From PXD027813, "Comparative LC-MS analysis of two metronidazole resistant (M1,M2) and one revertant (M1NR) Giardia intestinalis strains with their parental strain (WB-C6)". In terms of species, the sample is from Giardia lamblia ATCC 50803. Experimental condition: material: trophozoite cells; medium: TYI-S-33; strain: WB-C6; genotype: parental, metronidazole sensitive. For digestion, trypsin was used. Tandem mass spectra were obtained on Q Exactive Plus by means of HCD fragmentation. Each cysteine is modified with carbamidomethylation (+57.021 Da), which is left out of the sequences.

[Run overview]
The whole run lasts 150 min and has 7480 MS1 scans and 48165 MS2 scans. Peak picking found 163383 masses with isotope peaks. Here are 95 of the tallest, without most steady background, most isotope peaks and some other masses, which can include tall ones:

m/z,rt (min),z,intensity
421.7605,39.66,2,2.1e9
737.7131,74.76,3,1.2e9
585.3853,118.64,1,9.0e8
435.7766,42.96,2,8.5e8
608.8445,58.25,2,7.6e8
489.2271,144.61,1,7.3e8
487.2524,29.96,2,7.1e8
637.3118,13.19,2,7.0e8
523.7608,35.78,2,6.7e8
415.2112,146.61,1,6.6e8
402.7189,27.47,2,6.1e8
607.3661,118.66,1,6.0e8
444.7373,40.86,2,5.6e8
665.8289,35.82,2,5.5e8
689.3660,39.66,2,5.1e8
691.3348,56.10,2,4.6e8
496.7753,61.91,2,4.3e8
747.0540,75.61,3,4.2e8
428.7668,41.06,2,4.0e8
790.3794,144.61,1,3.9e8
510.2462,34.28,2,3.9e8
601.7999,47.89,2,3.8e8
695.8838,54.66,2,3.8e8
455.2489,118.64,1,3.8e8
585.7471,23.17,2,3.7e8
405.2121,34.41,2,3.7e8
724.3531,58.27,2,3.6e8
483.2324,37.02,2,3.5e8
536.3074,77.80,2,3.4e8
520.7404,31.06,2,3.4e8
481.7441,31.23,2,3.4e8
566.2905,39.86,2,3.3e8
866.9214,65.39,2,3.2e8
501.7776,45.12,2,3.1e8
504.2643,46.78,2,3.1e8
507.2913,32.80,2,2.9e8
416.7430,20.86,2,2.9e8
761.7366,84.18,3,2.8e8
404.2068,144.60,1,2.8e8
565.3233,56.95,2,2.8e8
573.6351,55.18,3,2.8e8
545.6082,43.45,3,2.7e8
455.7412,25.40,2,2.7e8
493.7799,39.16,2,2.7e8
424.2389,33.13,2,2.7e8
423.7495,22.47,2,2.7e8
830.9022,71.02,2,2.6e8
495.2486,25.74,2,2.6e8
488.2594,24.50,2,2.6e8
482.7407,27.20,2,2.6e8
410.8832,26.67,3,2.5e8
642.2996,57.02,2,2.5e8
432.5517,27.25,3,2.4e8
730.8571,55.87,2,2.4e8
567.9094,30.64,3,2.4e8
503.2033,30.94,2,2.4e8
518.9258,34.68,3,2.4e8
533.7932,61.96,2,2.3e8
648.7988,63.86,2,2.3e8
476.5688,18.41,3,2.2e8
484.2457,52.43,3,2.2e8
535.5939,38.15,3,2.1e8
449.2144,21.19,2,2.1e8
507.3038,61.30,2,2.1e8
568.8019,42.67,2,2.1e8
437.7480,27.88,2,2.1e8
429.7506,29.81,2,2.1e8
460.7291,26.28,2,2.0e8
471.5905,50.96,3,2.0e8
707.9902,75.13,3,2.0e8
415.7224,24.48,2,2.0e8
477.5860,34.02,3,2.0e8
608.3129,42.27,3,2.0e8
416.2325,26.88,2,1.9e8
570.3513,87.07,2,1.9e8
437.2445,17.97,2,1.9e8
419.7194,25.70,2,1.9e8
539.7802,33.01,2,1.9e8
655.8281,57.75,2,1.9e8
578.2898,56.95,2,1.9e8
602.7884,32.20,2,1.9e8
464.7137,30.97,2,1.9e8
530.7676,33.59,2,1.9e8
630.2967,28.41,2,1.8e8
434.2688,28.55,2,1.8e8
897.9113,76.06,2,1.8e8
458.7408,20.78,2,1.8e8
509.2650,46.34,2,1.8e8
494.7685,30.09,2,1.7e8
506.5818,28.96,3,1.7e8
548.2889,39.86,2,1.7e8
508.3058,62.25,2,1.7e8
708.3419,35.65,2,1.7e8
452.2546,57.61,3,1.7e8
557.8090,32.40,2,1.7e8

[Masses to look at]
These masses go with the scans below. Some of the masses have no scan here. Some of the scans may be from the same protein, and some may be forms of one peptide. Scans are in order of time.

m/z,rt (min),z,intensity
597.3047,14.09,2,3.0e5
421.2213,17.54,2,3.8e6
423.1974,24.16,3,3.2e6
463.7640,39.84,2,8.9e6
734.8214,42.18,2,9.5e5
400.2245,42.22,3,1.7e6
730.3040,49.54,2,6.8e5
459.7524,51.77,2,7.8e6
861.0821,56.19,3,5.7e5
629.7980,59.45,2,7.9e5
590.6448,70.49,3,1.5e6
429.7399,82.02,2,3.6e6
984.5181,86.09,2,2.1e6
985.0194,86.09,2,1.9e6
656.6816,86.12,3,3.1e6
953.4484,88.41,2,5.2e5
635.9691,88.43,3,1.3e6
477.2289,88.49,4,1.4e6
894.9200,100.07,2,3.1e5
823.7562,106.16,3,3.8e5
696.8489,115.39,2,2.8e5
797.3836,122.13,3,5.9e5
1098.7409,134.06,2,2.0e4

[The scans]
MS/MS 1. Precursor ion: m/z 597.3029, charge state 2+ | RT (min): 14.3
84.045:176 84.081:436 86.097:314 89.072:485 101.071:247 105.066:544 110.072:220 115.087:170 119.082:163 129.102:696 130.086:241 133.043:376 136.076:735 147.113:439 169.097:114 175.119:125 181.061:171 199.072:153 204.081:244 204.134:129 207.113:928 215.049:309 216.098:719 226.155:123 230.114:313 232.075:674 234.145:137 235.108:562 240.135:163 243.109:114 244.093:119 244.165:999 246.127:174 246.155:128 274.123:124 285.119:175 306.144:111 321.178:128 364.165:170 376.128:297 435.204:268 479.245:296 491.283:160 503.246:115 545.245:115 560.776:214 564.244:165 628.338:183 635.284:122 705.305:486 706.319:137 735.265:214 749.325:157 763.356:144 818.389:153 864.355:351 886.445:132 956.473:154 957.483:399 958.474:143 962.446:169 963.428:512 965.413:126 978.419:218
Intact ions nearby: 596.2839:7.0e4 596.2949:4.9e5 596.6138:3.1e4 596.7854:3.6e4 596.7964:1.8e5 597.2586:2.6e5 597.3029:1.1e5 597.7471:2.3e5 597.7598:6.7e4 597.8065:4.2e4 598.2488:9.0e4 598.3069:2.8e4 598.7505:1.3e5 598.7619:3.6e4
Match: AYAEQHGLSSK selected as M+3 (75%)
From: Ankyrin repeat protein 1 (GL50803_0014254, A8BPT0), if the peptide is right
Ions assigned:
84.045	imm(E-H2O)
84.081	imm(K-NH3)
86.097	imm(L/I)
101.071	imm(Q)
110.072	imm(H)
129.102	y1-H2O
130.086	y1-NH3
136.076	imm(Y)
147.113	y1
207.113	a2
234.145	y2
235.108	b2
306.144	b3
321.178	y3
491.283	y5
628.338	y6
956.473	y9
957.483	y9 13C

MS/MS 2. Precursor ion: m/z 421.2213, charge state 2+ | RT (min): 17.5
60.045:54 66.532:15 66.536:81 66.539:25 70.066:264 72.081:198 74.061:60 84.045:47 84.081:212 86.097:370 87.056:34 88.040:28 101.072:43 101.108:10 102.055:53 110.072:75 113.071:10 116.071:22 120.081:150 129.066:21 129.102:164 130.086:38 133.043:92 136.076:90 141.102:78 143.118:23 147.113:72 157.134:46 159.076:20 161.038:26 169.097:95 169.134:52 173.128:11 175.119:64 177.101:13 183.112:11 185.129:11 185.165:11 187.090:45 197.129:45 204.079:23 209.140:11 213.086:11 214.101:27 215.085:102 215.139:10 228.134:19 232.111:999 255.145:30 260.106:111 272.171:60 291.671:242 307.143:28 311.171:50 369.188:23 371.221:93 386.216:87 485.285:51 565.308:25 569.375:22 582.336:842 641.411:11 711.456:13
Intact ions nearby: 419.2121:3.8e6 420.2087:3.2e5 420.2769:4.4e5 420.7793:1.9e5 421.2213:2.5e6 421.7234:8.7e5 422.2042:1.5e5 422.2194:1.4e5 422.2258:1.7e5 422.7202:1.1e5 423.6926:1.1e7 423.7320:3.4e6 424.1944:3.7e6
Match: CVPVNPR (99%)
From: Ankyrin repeat protein 1 (GL50803_0014254, A8BPT0)
Ions assigned:
70.066	imm(P)
72.081	imm(V)
87.056	imm(N)
133.043	a1
169.134	internal-VP-CO
175.119	y1
197.129	internal-VP
232.111	a2
255.145	y2-NH3
260.106	b2
272.171	y2
291.671	y5^2
311.171	internal-PVN
369.188	y3-NH3
386.216	y3
485.285	y4
565.308	y5-NH3
582.336	y5

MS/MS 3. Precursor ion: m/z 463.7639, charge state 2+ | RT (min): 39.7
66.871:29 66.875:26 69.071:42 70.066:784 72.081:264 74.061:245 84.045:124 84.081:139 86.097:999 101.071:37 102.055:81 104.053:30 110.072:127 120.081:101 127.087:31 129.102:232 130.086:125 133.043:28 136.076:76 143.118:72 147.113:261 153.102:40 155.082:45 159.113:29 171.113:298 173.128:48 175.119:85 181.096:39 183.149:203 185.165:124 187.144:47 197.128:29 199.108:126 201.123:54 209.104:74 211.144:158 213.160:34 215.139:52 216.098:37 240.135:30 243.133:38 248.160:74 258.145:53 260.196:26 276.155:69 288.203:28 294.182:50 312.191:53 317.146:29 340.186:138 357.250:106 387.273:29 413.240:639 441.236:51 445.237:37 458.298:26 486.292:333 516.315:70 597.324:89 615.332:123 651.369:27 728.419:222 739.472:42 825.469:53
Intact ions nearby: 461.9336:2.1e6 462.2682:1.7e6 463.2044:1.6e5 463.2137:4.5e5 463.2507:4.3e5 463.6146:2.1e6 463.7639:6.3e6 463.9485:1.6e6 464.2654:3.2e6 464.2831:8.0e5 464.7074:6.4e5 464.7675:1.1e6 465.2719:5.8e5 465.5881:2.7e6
Match: TPLEPLEK (99%)
From: Ankyrin repeat protein 1 (GL50803_0014254, A8BPT0)
Ions assigned:
70.066	imm(P)
74.061	a1
84.045	imm(E-H2O)
84.081	imm(K-NH3)
86.097	imm(L/I)
102.055	imm(E)
129.102	y1-H2O
130.086	y1-NH3
147.113	y1
171.113	a2
181.096	b2-H2O
183.149	internal-PL-CO
199.108	b2
211.144	internal-PL
215.139	internal-LE-CO
243.133	internal-LE
258.145	y2-H2O
276.155	y2
294.182	b3-H2O
312.191	b3
340.186	internal-PLE
413.240	y7^2
441.236	b4
486.292	y4
597.324	y5-H2O
615.332	y5
651.369	b6
728.419	y6
825.469	y7

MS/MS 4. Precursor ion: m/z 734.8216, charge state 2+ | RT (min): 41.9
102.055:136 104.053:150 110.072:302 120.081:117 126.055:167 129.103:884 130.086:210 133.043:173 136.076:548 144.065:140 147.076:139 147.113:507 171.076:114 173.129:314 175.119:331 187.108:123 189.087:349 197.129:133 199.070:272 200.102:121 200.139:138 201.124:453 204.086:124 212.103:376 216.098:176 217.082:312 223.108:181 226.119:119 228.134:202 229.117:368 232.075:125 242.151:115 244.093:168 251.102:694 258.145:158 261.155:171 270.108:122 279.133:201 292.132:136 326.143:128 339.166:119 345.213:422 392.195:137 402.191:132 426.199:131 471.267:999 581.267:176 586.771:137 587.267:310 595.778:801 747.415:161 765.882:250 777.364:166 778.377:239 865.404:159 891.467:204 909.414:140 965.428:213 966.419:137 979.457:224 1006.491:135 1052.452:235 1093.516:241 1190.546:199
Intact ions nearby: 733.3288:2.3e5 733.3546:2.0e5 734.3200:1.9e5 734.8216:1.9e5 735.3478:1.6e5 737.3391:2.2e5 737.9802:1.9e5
Match: DYPNNSGTIDMNK (99%)
From: Ankyrin repeat protein 1 (GL50803_0014254, A8BPT0)
Ions assigned:
104.053	imm(M)
129.103	y1-H2O
130.086	y1-NH3
136.076	imm(Y)
147.113	y1
251.102	a2
261.155	y2
326.143	internal-PNN
392.195	y3
586.771	y11-H2O^2
587.267	y11-NH3^2
595.778	y11^2
778.377	y7
865.404	y8
979.457	y9
1190.546	y11

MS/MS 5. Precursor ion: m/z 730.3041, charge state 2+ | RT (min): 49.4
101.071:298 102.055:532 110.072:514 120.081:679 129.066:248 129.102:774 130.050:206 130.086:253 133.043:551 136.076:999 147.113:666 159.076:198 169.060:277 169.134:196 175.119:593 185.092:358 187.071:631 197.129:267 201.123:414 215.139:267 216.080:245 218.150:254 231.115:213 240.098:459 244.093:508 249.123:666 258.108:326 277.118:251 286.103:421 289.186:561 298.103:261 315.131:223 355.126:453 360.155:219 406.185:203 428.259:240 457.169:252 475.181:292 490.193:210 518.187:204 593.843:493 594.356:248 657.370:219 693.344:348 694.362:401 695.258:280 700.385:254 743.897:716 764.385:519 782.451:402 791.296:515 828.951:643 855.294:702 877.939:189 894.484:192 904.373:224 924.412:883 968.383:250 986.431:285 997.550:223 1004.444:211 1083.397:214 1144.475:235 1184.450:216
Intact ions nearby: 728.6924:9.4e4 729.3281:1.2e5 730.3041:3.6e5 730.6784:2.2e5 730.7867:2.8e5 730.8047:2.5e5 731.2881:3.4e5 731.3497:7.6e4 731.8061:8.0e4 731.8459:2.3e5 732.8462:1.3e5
Match: EGEGYCACMIAAK (99%)
From: Ankyrin repeat protein 1 (GL50803_0014254, A8BPT0)
Ions assigned:
102.055	a1
129.102	y1-H2O
130.086	y1-NH3
133.043	imm(C(cam))
136.076	imm(Y)
147.113	y1
159.076	a2
169.060	b2-H2O
187.071	b2
201.123	y2-NH3
218.150	y2
244.093	internal-GEG
289.186	y3
298.103	b3-H2O
355.126	b4-H2O
518.187	b5-H2O
693.344	y6
764.385	y7
924.412	y8

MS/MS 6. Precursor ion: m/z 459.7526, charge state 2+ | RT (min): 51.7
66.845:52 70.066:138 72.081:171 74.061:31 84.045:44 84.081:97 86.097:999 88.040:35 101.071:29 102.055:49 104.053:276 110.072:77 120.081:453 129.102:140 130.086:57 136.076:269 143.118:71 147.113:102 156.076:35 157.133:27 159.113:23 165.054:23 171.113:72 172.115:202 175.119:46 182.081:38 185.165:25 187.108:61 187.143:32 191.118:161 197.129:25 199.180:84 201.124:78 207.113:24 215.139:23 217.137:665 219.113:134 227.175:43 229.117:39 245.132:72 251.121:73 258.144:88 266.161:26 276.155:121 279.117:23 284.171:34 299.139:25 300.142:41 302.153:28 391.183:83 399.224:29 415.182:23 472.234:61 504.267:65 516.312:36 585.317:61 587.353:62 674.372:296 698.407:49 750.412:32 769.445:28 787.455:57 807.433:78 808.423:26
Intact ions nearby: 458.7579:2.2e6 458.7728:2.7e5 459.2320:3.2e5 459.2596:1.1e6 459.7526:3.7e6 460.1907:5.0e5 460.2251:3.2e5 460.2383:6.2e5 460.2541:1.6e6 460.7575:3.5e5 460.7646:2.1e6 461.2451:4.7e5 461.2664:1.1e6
Match: MIGIIDEK (99%)
From: Ankyrin repeat protein 1 (GL50803_0014254, A8BPT0)
Ions assigned:
84.045	imm(E-H2O)
84.081	imm(K-NH3)
86.097	imm(L/I)
88.040	imm(D)
102.055	imm(E)
104.053	imm(M)
129.102	y1-H2O
130.086	y1-NH3
143.118	internal-IG-CO
147.113	y1
171.113	internal-IG
199.180	internal-II-CO
201.124	internal-ID-CO
217.137	a2
227.175	internal-II
229.117	internal-ID
245.132	b2
258.144	y2-H2O
276.155	y2
302.153	b3
391.183	y3
399.224	internal-GIID
504.267	y4
674.372	y6
769.445	y7-H2O
787.455	y7

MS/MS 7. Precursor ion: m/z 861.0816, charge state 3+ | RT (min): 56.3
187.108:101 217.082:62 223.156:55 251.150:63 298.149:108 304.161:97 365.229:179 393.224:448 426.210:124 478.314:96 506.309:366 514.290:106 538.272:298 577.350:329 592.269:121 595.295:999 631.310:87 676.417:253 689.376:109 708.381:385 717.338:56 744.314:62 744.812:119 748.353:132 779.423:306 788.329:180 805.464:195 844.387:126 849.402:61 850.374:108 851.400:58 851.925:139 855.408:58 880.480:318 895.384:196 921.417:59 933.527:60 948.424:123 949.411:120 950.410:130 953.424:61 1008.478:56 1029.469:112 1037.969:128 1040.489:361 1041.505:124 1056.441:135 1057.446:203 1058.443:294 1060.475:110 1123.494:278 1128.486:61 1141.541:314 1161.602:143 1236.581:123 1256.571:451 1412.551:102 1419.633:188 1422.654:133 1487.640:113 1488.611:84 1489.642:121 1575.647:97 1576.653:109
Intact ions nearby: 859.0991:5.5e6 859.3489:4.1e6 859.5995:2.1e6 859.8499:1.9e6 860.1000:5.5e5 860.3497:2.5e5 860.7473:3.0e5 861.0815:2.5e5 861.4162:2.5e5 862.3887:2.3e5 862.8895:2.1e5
Match: AAIHIAVEQNNYDTCTALGPHER selected as M+1 (99%)
From: Ankyrin repeat protein 1 (GL50803_0014254, A8BPT0)
Ions assigned:
217.082	internal-DT
223.156	internal-IH-CO
251.150	internal-IH
298.149	y5^2
304.161	y2
365.229	a4
393.224	b4
478.314	a5
506.309	b5
538.272	y4
577.350	b6
595.295	y5
676.417	b7
708.381	y6
779.423	y7
805.464	b8
880.480	y8
933.527	b9
1029.469	y18-NH3^2
1037.969	y18^2
1040.489	y9
1141.541	y10
1161.602	b11
1256.571	y11
1419.633	y12
1422.654	b13-NH3

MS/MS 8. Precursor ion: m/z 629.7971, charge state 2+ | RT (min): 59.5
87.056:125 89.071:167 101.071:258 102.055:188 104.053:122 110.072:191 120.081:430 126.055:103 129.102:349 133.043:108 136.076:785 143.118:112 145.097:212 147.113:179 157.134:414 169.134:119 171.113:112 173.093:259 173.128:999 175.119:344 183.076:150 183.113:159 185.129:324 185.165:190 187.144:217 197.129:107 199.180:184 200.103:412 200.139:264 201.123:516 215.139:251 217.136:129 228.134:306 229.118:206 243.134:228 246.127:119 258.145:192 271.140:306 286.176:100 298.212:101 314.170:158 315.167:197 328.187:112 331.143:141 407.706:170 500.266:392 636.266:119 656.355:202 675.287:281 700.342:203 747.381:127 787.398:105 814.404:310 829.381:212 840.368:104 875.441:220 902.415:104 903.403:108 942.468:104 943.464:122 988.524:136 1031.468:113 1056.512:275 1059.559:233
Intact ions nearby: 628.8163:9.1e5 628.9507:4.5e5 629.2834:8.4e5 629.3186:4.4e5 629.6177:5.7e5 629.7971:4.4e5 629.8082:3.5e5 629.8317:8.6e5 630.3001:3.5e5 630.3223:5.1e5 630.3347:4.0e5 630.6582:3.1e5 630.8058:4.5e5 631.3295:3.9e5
Match: LNEDMGVPMPR (90%)
From: Ankyrin repeat protein 1 (GL50803_0014254, A8BPT0)
Ions assigned:
87.056	imm(N)
102.055	imm(E)
104.053	imm(M)
175.119	y1
200.139	a2
228.134	b2
500.266	y4
656.355	y6
787.398	y7
902.415	y8
1031.468	y9
Probable co-eluting peptide: TVNLEYNTFR, charge 2, m/z 628.82; its peaks: b2 201.123, b3 315.167, y5 700.342, y6 829.381, y7 942.468, y8 1056.512

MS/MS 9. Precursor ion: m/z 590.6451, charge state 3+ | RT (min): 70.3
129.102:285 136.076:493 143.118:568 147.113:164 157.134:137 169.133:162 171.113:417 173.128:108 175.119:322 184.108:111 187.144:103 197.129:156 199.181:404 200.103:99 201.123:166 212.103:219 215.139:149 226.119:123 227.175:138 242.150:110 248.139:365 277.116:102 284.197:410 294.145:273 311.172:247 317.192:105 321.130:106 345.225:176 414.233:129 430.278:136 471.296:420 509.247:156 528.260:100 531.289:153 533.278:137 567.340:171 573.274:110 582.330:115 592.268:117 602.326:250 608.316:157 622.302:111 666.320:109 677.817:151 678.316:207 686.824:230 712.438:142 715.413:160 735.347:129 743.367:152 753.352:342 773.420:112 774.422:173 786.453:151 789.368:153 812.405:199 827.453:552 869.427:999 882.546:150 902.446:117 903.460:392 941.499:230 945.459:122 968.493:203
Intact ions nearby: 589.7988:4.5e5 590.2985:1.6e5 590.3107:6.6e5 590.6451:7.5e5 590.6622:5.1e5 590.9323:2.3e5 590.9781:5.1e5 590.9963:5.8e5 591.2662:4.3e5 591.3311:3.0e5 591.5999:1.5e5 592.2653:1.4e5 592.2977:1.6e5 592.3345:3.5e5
Match: GILIENGMNPYHLAAR selected as M+1 (99%)
From: Ankyrin repeat protein 1 (GL50803_0014254, A8BPT0)
Ions assigned:
136.076	imm(Y)
143.118	a2
171.113	b2
175.119	y1
284.197	b3
317.192	y3
414.233	y7^2
430.278	y4
528.260	y9-NH3^2
567.340	y5
622.302	y11^2
677.817	y12-H2O^2
678.316	y12-NH3^2
686.824	y12^2
743.367	y13^2
827.453	y7
941.499	y8

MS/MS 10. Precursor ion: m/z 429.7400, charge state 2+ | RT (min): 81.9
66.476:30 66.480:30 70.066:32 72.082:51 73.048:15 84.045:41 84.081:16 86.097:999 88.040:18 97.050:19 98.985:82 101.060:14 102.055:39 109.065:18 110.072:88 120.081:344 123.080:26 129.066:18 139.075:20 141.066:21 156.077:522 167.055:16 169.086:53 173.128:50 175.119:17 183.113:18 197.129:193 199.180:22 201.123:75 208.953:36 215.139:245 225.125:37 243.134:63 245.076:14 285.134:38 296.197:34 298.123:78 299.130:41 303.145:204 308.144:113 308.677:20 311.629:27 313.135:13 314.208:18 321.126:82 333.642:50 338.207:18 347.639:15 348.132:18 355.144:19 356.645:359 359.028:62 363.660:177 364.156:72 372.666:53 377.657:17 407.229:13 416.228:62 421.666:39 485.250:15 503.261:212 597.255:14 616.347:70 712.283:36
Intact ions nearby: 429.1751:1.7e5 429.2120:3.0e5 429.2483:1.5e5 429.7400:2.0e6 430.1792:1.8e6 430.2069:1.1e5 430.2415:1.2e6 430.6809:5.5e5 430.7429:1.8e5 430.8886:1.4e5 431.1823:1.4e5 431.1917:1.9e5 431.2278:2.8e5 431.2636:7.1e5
Match: ELLSLFH (99%)
From: Ankyrin repeat protein 1 (GL50803_0014254, A8BPT0)
Ions assigned:
84.045	imm(E-H2O)
86.097	imm(L/I)
102.055	a1
110.072	imm(H)
120.081	imm(F)
156.077	y1
173.128	internal-LS-CO
183.113	internal-LS-H2O
201.123	internal-LS
215.139	a2
225.125	b2-H2O
243.134	b2
285.134	y2-H2O
296.197	internal-LLS-H2O
303.145	y2
308.677	y5^2
314.208	internal-LLS
338.207	b3-H2O
416.228	y3
485.250	y4-H2O
503.261	y4
616.347	y5

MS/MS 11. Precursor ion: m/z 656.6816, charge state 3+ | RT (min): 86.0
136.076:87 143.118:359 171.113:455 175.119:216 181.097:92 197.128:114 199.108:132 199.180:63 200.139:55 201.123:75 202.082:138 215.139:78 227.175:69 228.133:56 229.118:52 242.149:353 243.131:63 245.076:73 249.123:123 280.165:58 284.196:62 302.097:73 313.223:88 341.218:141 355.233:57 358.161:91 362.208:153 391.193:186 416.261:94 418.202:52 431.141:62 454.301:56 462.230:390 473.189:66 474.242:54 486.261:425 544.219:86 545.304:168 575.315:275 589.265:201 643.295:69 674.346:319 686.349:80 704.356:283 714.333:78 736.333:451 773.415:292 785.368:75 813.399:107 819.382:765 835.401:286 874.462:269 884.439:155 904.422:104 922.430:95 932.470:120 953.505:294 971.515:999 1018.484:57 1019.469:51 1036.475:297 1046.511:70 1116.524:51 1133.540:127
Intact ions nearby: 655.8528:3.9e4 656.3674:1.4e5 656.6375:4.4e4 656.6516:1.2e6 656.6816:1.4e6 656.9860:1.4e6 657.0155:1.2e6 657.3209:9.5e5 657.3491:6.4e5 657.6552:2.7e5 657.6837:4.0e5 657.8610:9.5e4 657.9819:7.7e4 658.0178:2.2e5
Match: AVAVLEDDALPTVEEIQR (99%)
From: Ankyrin repeat protein 1 (GL50803_0014254, A8BPT0)
Ions assigned:
143.118	a2
171.113	b2
175.119	y1
181.097	internal-PT-H2O
199.108	internal-PT
201.123	internal-TV
215.139	internal-LE-CO
229.118	internal-VE
242.149	b3
243.131	internal-LE
245.076	internal-ED
284.196	internal-AVL
302.097	internal-DDA
313.223	a4
341.218	b4
358.161	internal-LED
416.261	y3
431.141	internal-EDDA
454.301	b5
473.189	internal-LEDD
486.261	y8^2
545.304	y4
674.346	y5
773.415	y6
813.399	b8
874.462	y7
884.439	b9
953.505	y8-H2O
971.515	y8

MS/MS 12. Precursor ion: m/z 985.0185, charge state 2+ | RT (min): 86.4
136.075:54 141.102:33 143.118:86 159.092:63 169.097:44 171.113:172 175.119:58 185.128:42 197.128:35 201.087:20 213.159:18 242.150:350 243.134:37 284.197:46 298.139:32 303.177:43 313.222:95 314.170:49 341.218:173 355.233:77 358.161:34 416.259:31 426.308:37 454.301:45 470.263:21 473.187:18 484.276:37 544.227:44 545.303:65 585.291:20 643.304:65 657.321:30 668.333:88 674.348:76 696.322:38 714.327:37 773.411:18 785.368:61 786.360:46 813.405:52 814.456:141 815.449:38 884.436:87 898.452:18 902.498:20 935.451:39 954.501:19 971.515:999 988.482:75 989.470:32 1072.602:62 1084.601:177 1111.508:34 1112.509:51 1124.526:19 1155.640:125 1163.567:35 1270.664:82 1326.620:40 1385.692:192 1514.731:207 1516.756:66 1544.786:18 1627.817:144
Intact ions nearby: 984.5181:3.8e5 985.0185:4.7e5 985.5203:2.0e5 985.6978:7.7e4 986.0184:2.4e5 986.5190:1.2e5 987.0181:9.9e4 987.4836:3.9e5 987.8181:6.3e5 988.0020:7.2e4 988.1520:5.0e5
Match: AVAVLEDDALPTVEEIQR selected as M+1 (99%)
From: Ankyrin repeat protein 1 (GL50803_0014254, A8BPT0)
Ions assigned:
143.118	a2
171.113	b2
175.119	y1
185.128	internal-AL
213.159	internal-VL
242.150	b3
243.134	internal-LE
284.197	internal-AVL
303.177	y2
313.222	a4
341.218	b4
358.161	internal-LED
416.259	y3
426.308	a5
454.301	b5
473.187	internal-LEDD
545.303	y4
657.321	y5-NH3
674.348	y5
773.411	y6
813.405	b8
884.436	b9
971.515	y8
1084.601	y9
1155.640	y10
1270.664	y11
1385.692	y12
1514.731	y13
1627.817	y14

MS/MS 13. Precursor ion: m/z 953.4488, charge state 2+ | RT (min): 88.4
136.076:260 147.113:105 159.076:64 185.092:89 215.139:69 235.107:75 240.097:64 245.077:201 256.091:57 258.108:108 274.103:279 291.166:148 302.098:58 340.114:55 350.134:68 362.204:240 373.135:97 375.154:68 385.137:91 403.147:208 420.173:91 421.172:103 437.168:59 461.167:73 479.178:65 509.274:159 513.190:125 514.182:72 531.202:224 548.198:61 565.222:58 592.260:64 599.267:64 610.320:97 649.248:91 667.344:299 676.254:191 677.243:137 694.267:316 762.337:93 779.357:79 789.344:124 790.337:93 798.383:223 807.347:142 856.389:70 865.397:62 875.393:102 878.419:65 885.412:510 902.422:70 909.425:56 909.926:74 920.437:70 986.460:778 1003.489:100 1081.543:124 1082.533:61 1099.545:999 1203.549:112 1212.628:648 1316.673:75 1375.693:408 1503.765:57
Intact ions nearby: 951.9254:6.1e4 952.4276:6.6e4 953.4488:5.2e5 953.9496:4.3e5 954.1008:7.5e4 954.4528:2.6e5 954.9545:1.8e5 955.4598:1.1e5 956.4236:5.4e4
Match: TGDEQYILTSMGTFAGSK (99%)
From: Ankyrin repeat protein 1 (GL50803_0014254, A8BPT0)
Ions assigned:
136.076	imm(Y)
147.113	y1
159.076	b2
215.139	internal-LT
240.097	internal-EQ-H2O
245.077	internal-DE
256.091	b3-H2O
258.108	internal-EQ
274.103	b3
291.166	y3
302.098	internal-GDE
362.204	y4
373.135	internal-DEQ
375.154	a4
385.137	b4-H2O
403.147	b4
421.172	internal-EQY
509.274	y5
513.190	b5-H2O
514.182	b5-NH3
531.202	b5
610.320	y6
667.344	y7
676.254	b6-H2O
677.243	b6-NH3
694.267	b6
779.357	a7
789.344	b7-H2O
798.383	y8
807.347	b7
885.412	y9
902.422	b8-H2O
920.437	b8
986.460	y10
1081.543	y11-H2O
1099.545	y11
1212.628	y12
1375.693	y13
1503.765	y14

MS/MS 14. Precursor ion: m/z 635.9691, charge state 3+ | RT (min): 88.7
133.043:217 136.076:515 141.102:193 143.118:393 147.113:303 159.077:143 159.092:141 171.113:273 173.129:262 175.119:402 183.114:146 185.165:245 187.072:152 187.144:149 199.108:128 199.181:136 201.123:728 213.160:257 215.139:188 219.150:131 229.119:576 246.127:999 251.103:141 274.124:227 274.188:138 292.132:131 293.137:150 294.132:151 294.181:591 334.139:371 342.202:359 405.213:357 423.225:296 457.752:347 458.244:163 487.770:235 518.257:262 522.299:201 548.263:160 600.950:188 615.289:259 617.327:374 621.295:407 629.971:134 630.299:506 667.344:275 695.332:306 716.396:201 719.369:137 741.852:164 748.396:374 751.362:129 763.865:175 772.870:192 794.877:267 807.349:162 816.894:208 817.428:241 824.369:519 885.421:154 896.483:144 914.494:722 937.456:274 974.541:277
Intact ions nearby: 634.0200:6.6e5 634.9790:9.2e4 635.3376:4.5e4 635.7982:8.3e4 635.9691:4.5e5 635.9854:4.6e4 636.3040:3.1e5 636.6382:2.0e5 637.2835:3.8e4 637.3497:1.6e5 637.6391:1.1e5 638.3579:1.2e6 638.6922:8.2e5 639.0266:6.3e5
Same neutral mass as scan 13, at another charge and at about the same time. Shared peaks include that scan's b2, b7, y1, y7 and y9.
Match: TGDEQYILTSMGTFAGSK (90%)
From: Ankyrin repeat protein 1 (GL50803_0014254, A8BPT0)
Ions assigned:
136.076	imm(Y)
147.113	y1
159.077	b2
629.971	prec-H2O^3
630.299	prec-NH3^3
667.344	y7
807.349	b7
816.894	y15^2
885.421	y9

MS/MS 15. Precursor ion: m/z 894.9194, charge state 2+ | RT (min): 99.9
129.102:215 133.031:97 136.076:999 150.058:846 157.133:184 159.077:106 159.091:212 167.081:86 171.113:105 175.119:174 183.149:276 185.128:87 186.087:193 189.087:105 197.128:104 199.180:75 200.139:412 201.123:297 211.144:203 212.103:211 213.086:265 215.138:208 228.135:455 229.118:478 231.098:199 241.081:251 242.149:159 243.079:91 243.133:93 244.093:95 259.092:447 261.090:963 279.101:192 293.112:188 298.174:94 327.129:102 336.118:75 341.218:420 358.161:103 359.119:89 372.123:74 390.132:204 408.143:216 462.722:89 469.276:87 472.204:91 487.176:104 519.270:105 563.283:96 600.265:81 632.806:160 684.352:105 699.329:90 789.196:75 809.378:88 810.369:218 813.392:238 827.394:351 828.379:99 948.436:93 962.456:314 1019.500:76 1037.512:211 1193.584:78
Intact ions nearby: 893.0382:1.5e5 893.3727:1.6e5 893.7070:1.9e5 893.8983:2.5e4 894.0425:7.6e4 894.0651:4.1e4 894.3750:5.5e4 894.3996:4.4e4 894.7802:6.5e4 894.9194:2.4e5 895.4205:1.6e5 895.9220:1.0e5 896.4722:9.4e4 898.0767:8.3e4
Match: NLLQDDQPLSSAVEEM (99%)
From: N-terminal acetyltransferase complex ARD1 subunit (GL50803_008707, A8BAD7)
Ions assigned:
150.058	y1
200.139	a2
228.135	b2
261.090	y2-H2O
279.101	y2
298.174	internal-PLS
341.218	b3
358.161	internal-VEE
359.119	internal-QDD
390.132	y3-H2O
408.143	y3
469.276	b4
472.204	internal-LQDD
487.176	internal-QDDQ
699.329	b6
809.378	b7-H2O
810.369	b7-NH3
827.394	b7
962.456	y9
1193.584	b11-H2O

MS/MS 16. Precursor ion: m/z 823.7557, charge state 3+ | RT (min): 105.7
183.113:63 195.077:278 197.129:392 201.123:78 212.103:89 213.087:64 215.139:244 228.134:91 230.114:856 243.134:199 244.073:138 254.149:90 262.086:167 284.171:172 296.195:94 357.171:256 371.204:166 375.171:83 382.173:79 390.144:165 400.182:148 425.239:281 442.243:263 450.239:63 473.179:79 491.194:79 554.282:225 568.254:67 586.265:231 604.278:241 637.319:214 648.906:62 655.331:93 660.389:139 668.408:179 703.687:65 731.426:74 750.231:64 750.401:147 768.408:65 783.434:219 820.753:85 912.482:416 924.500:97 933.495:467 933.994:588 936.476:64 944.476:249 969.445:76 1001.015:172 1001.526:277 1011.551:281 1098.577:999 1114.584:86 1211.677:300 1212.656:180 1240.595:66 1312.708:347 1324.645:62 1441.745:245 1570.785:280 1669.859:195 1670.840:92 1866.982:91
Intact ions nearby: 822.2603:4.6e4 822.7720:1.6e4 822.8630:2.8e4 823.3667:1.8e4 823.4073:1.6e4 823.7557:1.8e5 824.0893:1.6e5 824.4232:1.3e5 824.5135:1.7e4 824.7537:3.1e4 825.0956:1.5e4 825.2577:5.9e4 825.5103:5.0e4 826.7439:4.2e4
Match: TQCTLPVVEETISVEDLIASHK (99%)
From: Ankyrin repeat protein 1 (GL50803_0014254, A8BPT0)
Ions assigned:
183.113	internal-IS-H2O
197.129	internal-PV
201.123	internal-IS
212.103	b2-H2O
213.087	b2-NH3
215.139	internal-TL
230.114	b2
244.073	internal-CT-H2O
262.086	internal-CT
284.171	y2
296.195	internal-PVV
371.204	y3
375.171	internal-CTL
390.144	b3
425.239	internal-PVVE
442.243	y4
473.179	b4-H2O
491.194	b4
554.282	internal-PVVEE
586.265	b5-H2O
604.278	b5
655.331	internal-PVVEET
668.408	y6
783.434	y7
912.482	y8
924.500	y17-H2O^2
933.495	y17^2
933.994	y17^2 13C
1011.551	y9
1098.577	y10
1211.677	y11
1240.595	b11-H2O
1312.708	y12
1441.745	y13
1570.785	y14
1669.859	y15

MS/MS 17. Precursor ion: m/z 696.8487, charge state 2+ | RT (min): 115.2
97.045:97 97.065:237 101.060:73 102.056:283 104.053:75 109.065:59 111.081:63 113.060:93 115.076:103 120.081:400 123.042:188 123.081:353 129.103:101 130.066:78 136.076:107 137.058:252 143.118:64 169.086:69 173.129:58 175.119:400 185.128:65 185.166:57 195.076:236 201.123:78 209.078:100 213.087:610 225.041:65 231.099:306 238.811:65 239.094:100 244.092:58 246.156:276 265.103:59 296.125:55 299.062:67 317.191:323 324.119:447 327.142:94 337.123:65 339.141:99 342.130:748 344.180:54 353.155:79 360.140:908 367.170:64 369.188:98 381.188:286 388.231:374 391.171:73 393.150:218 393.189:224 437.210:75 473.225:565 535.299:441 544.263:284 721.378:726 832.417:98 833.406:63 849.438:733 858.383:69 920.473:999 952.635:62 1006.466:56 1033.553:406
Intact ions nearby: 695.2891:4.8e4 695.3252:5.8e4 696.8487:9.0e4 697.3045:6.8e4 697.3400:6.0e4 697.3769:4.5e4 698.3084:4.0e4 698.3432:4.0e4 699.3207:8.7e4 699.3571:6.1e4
Match: (+42.01)-STELAQWFAAAR (99%)
From: Ankyrin repeat protein 1 (GL50803_0014254, A8BPT0)
Ions assigned:
102.056	a1
120.081	imm(F)
175.119	y1
185.128	internal-LA
213.087	b2-H2O
231.099	b2
246.156	y2
317.191	y3
342.130	b3-H2O
344.180	internal-TEL
360.140	b3
388.231	y4
473.225	b4
535.299	y5
544.263	b5
721.378	y6
832.417	y7-NH3
849.438	y7
920.473	y8
1033.553	y9

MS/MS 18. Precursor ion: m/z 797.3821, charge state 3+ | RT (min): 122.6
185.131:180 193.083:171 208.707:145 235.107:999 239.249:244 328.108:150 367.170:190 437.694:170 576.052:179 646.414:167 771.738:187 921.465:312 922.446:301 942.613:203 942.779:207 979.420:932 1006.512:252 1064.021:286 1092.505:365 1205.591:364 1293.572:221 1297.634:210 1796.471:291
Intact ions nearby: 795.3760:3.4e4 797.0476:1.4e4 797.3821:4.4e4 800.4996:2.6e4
Match: DFDGLSVLEHAIIGESEECLR selected as M+1 (90%)
From: Ankyrin repeat protein 1 (GL50803_0014254, A8BPT0)
Ions assigned:
185.131	internal-AI
235.107	a2
921.465	y16^2
979.420	y8
1006.512	y18^2
1064.021	y19^2
1092.505	y9
1205.591	y10
1297.634	b12

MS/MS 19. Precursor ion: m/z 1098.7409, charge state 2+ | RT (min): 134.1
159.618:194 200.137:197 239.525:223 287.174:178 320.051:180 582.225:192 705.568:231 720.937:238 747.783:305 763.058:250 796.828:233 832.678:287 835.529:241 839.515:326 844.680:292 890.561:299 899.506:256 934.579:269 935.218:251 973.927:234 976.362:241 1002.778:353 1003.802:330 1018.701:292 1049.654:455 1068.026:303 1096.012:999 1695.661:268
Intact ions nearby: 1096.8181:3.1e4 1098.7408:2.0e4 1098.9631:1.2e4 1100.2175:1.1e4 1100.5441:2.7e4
Match: unidentified

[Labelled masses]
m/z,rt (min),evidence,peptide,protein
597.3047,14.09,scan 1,AYAEQHGLSSK selected as M+3 (uncertain),"Ankyrin repeat protein 1 (A8BPT0), if the peptide is right"
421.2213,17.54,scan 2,CVPVNPR,Ankyrin repeat protein 1 (A8BPT0)
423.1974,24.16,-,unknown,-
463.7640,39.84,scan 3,TPLEPLEK,Ankyrin repeat protein 1 (A8BPT0)
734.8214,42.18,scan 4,DYPNNSGTIDMNK,Ankyrin repeat protein 1 (A8BPT0)
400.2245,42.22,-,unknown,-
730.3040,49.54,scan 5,EGEGYCACMIAAK,Ankyrin repeat protein 1 (A8BPT0)
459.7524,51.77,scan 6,MIGIIDEK,Ankyrin repeat protein 1 (A8BPT0)
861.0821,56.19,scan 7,AAIHIAVEQNNYDTCTALGPHER selected as M+1,Ankyrin repeat protein 1 (A8BPT0)
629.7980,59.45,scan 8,LNEDMGVPMPR,Ankyrin repeat protein 1 (A8BPT0)
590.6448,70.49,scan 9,GILIENGMNPYHLAAR selected as M+1,Ankyrin repeat protein 1 (A8BPT0)
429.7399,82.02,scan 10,ELLSLFH,Ankyrin repeat protein 1 (A8BPT0)
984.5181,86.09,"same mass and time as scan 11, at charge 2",AVAVLEDDALPTVEEIQR,Ankyrin repeat protein 1 (A8BPT0)
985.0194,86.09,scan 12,AVAVLEDDALPTVEEIQR selected as M+1,Ankyrin repeat protein 1 (A8BPT0)
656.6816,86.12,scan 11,AVAVLEDDALPTVEEIQR,Ankyrin repeat protein 1 (A8BPT0)
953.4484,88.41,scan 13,TGDEQYILTSMGTFAGSK,Ankyrin repeat protein 1 (A8BPT0)
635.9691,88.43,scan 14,TGDEQYILTSMGTFAGSK,Ankyrin repeat protein 1 (A8BPT0)
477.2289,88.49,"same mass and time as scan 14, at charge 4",TGDEQYILTSMGTFAGSK,Ankyrin repeat protein 1 (A8BPT0)
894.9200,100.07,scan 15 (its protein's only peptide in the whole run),NLLQDDQPLSSAVEEM,N-terminal acetyltransferase complex ARD1 subunit (A8BAD7) (rests on one peptide)
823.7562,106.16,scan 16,TQCTLPVVEETISVEDLIASHK,Ankyrin repeat protein 1 (A8BPT0)
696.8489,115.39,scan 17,(+42.01)-STELAQWFAAAR,Ankyrin repeat protein 1 (A8BPT0)
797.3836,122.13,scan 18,DFDGLSVLEHAIIGESEECLR selected as M+1,Ankyrin repeat protein 1 (A8BPT0)
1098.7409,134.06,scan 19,unknown,-

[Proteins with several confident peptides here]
- Scans 2, 3, 4, 5, 6, 7, 8, 9, 10, 11, 12, 13, 14, 16, 17 and 18: 14 peptides of Ankyrin repeat protein 1 (GL50803_0014254, A8BPT0). These scans cover residues 2-31, 68-106, 125-145, 174-181, 243-249, 357-367, 376-383, 416-428, 511-528, 590-611, 750-762 and 798-804 of its 804 residues. Scan 1 may belong here too.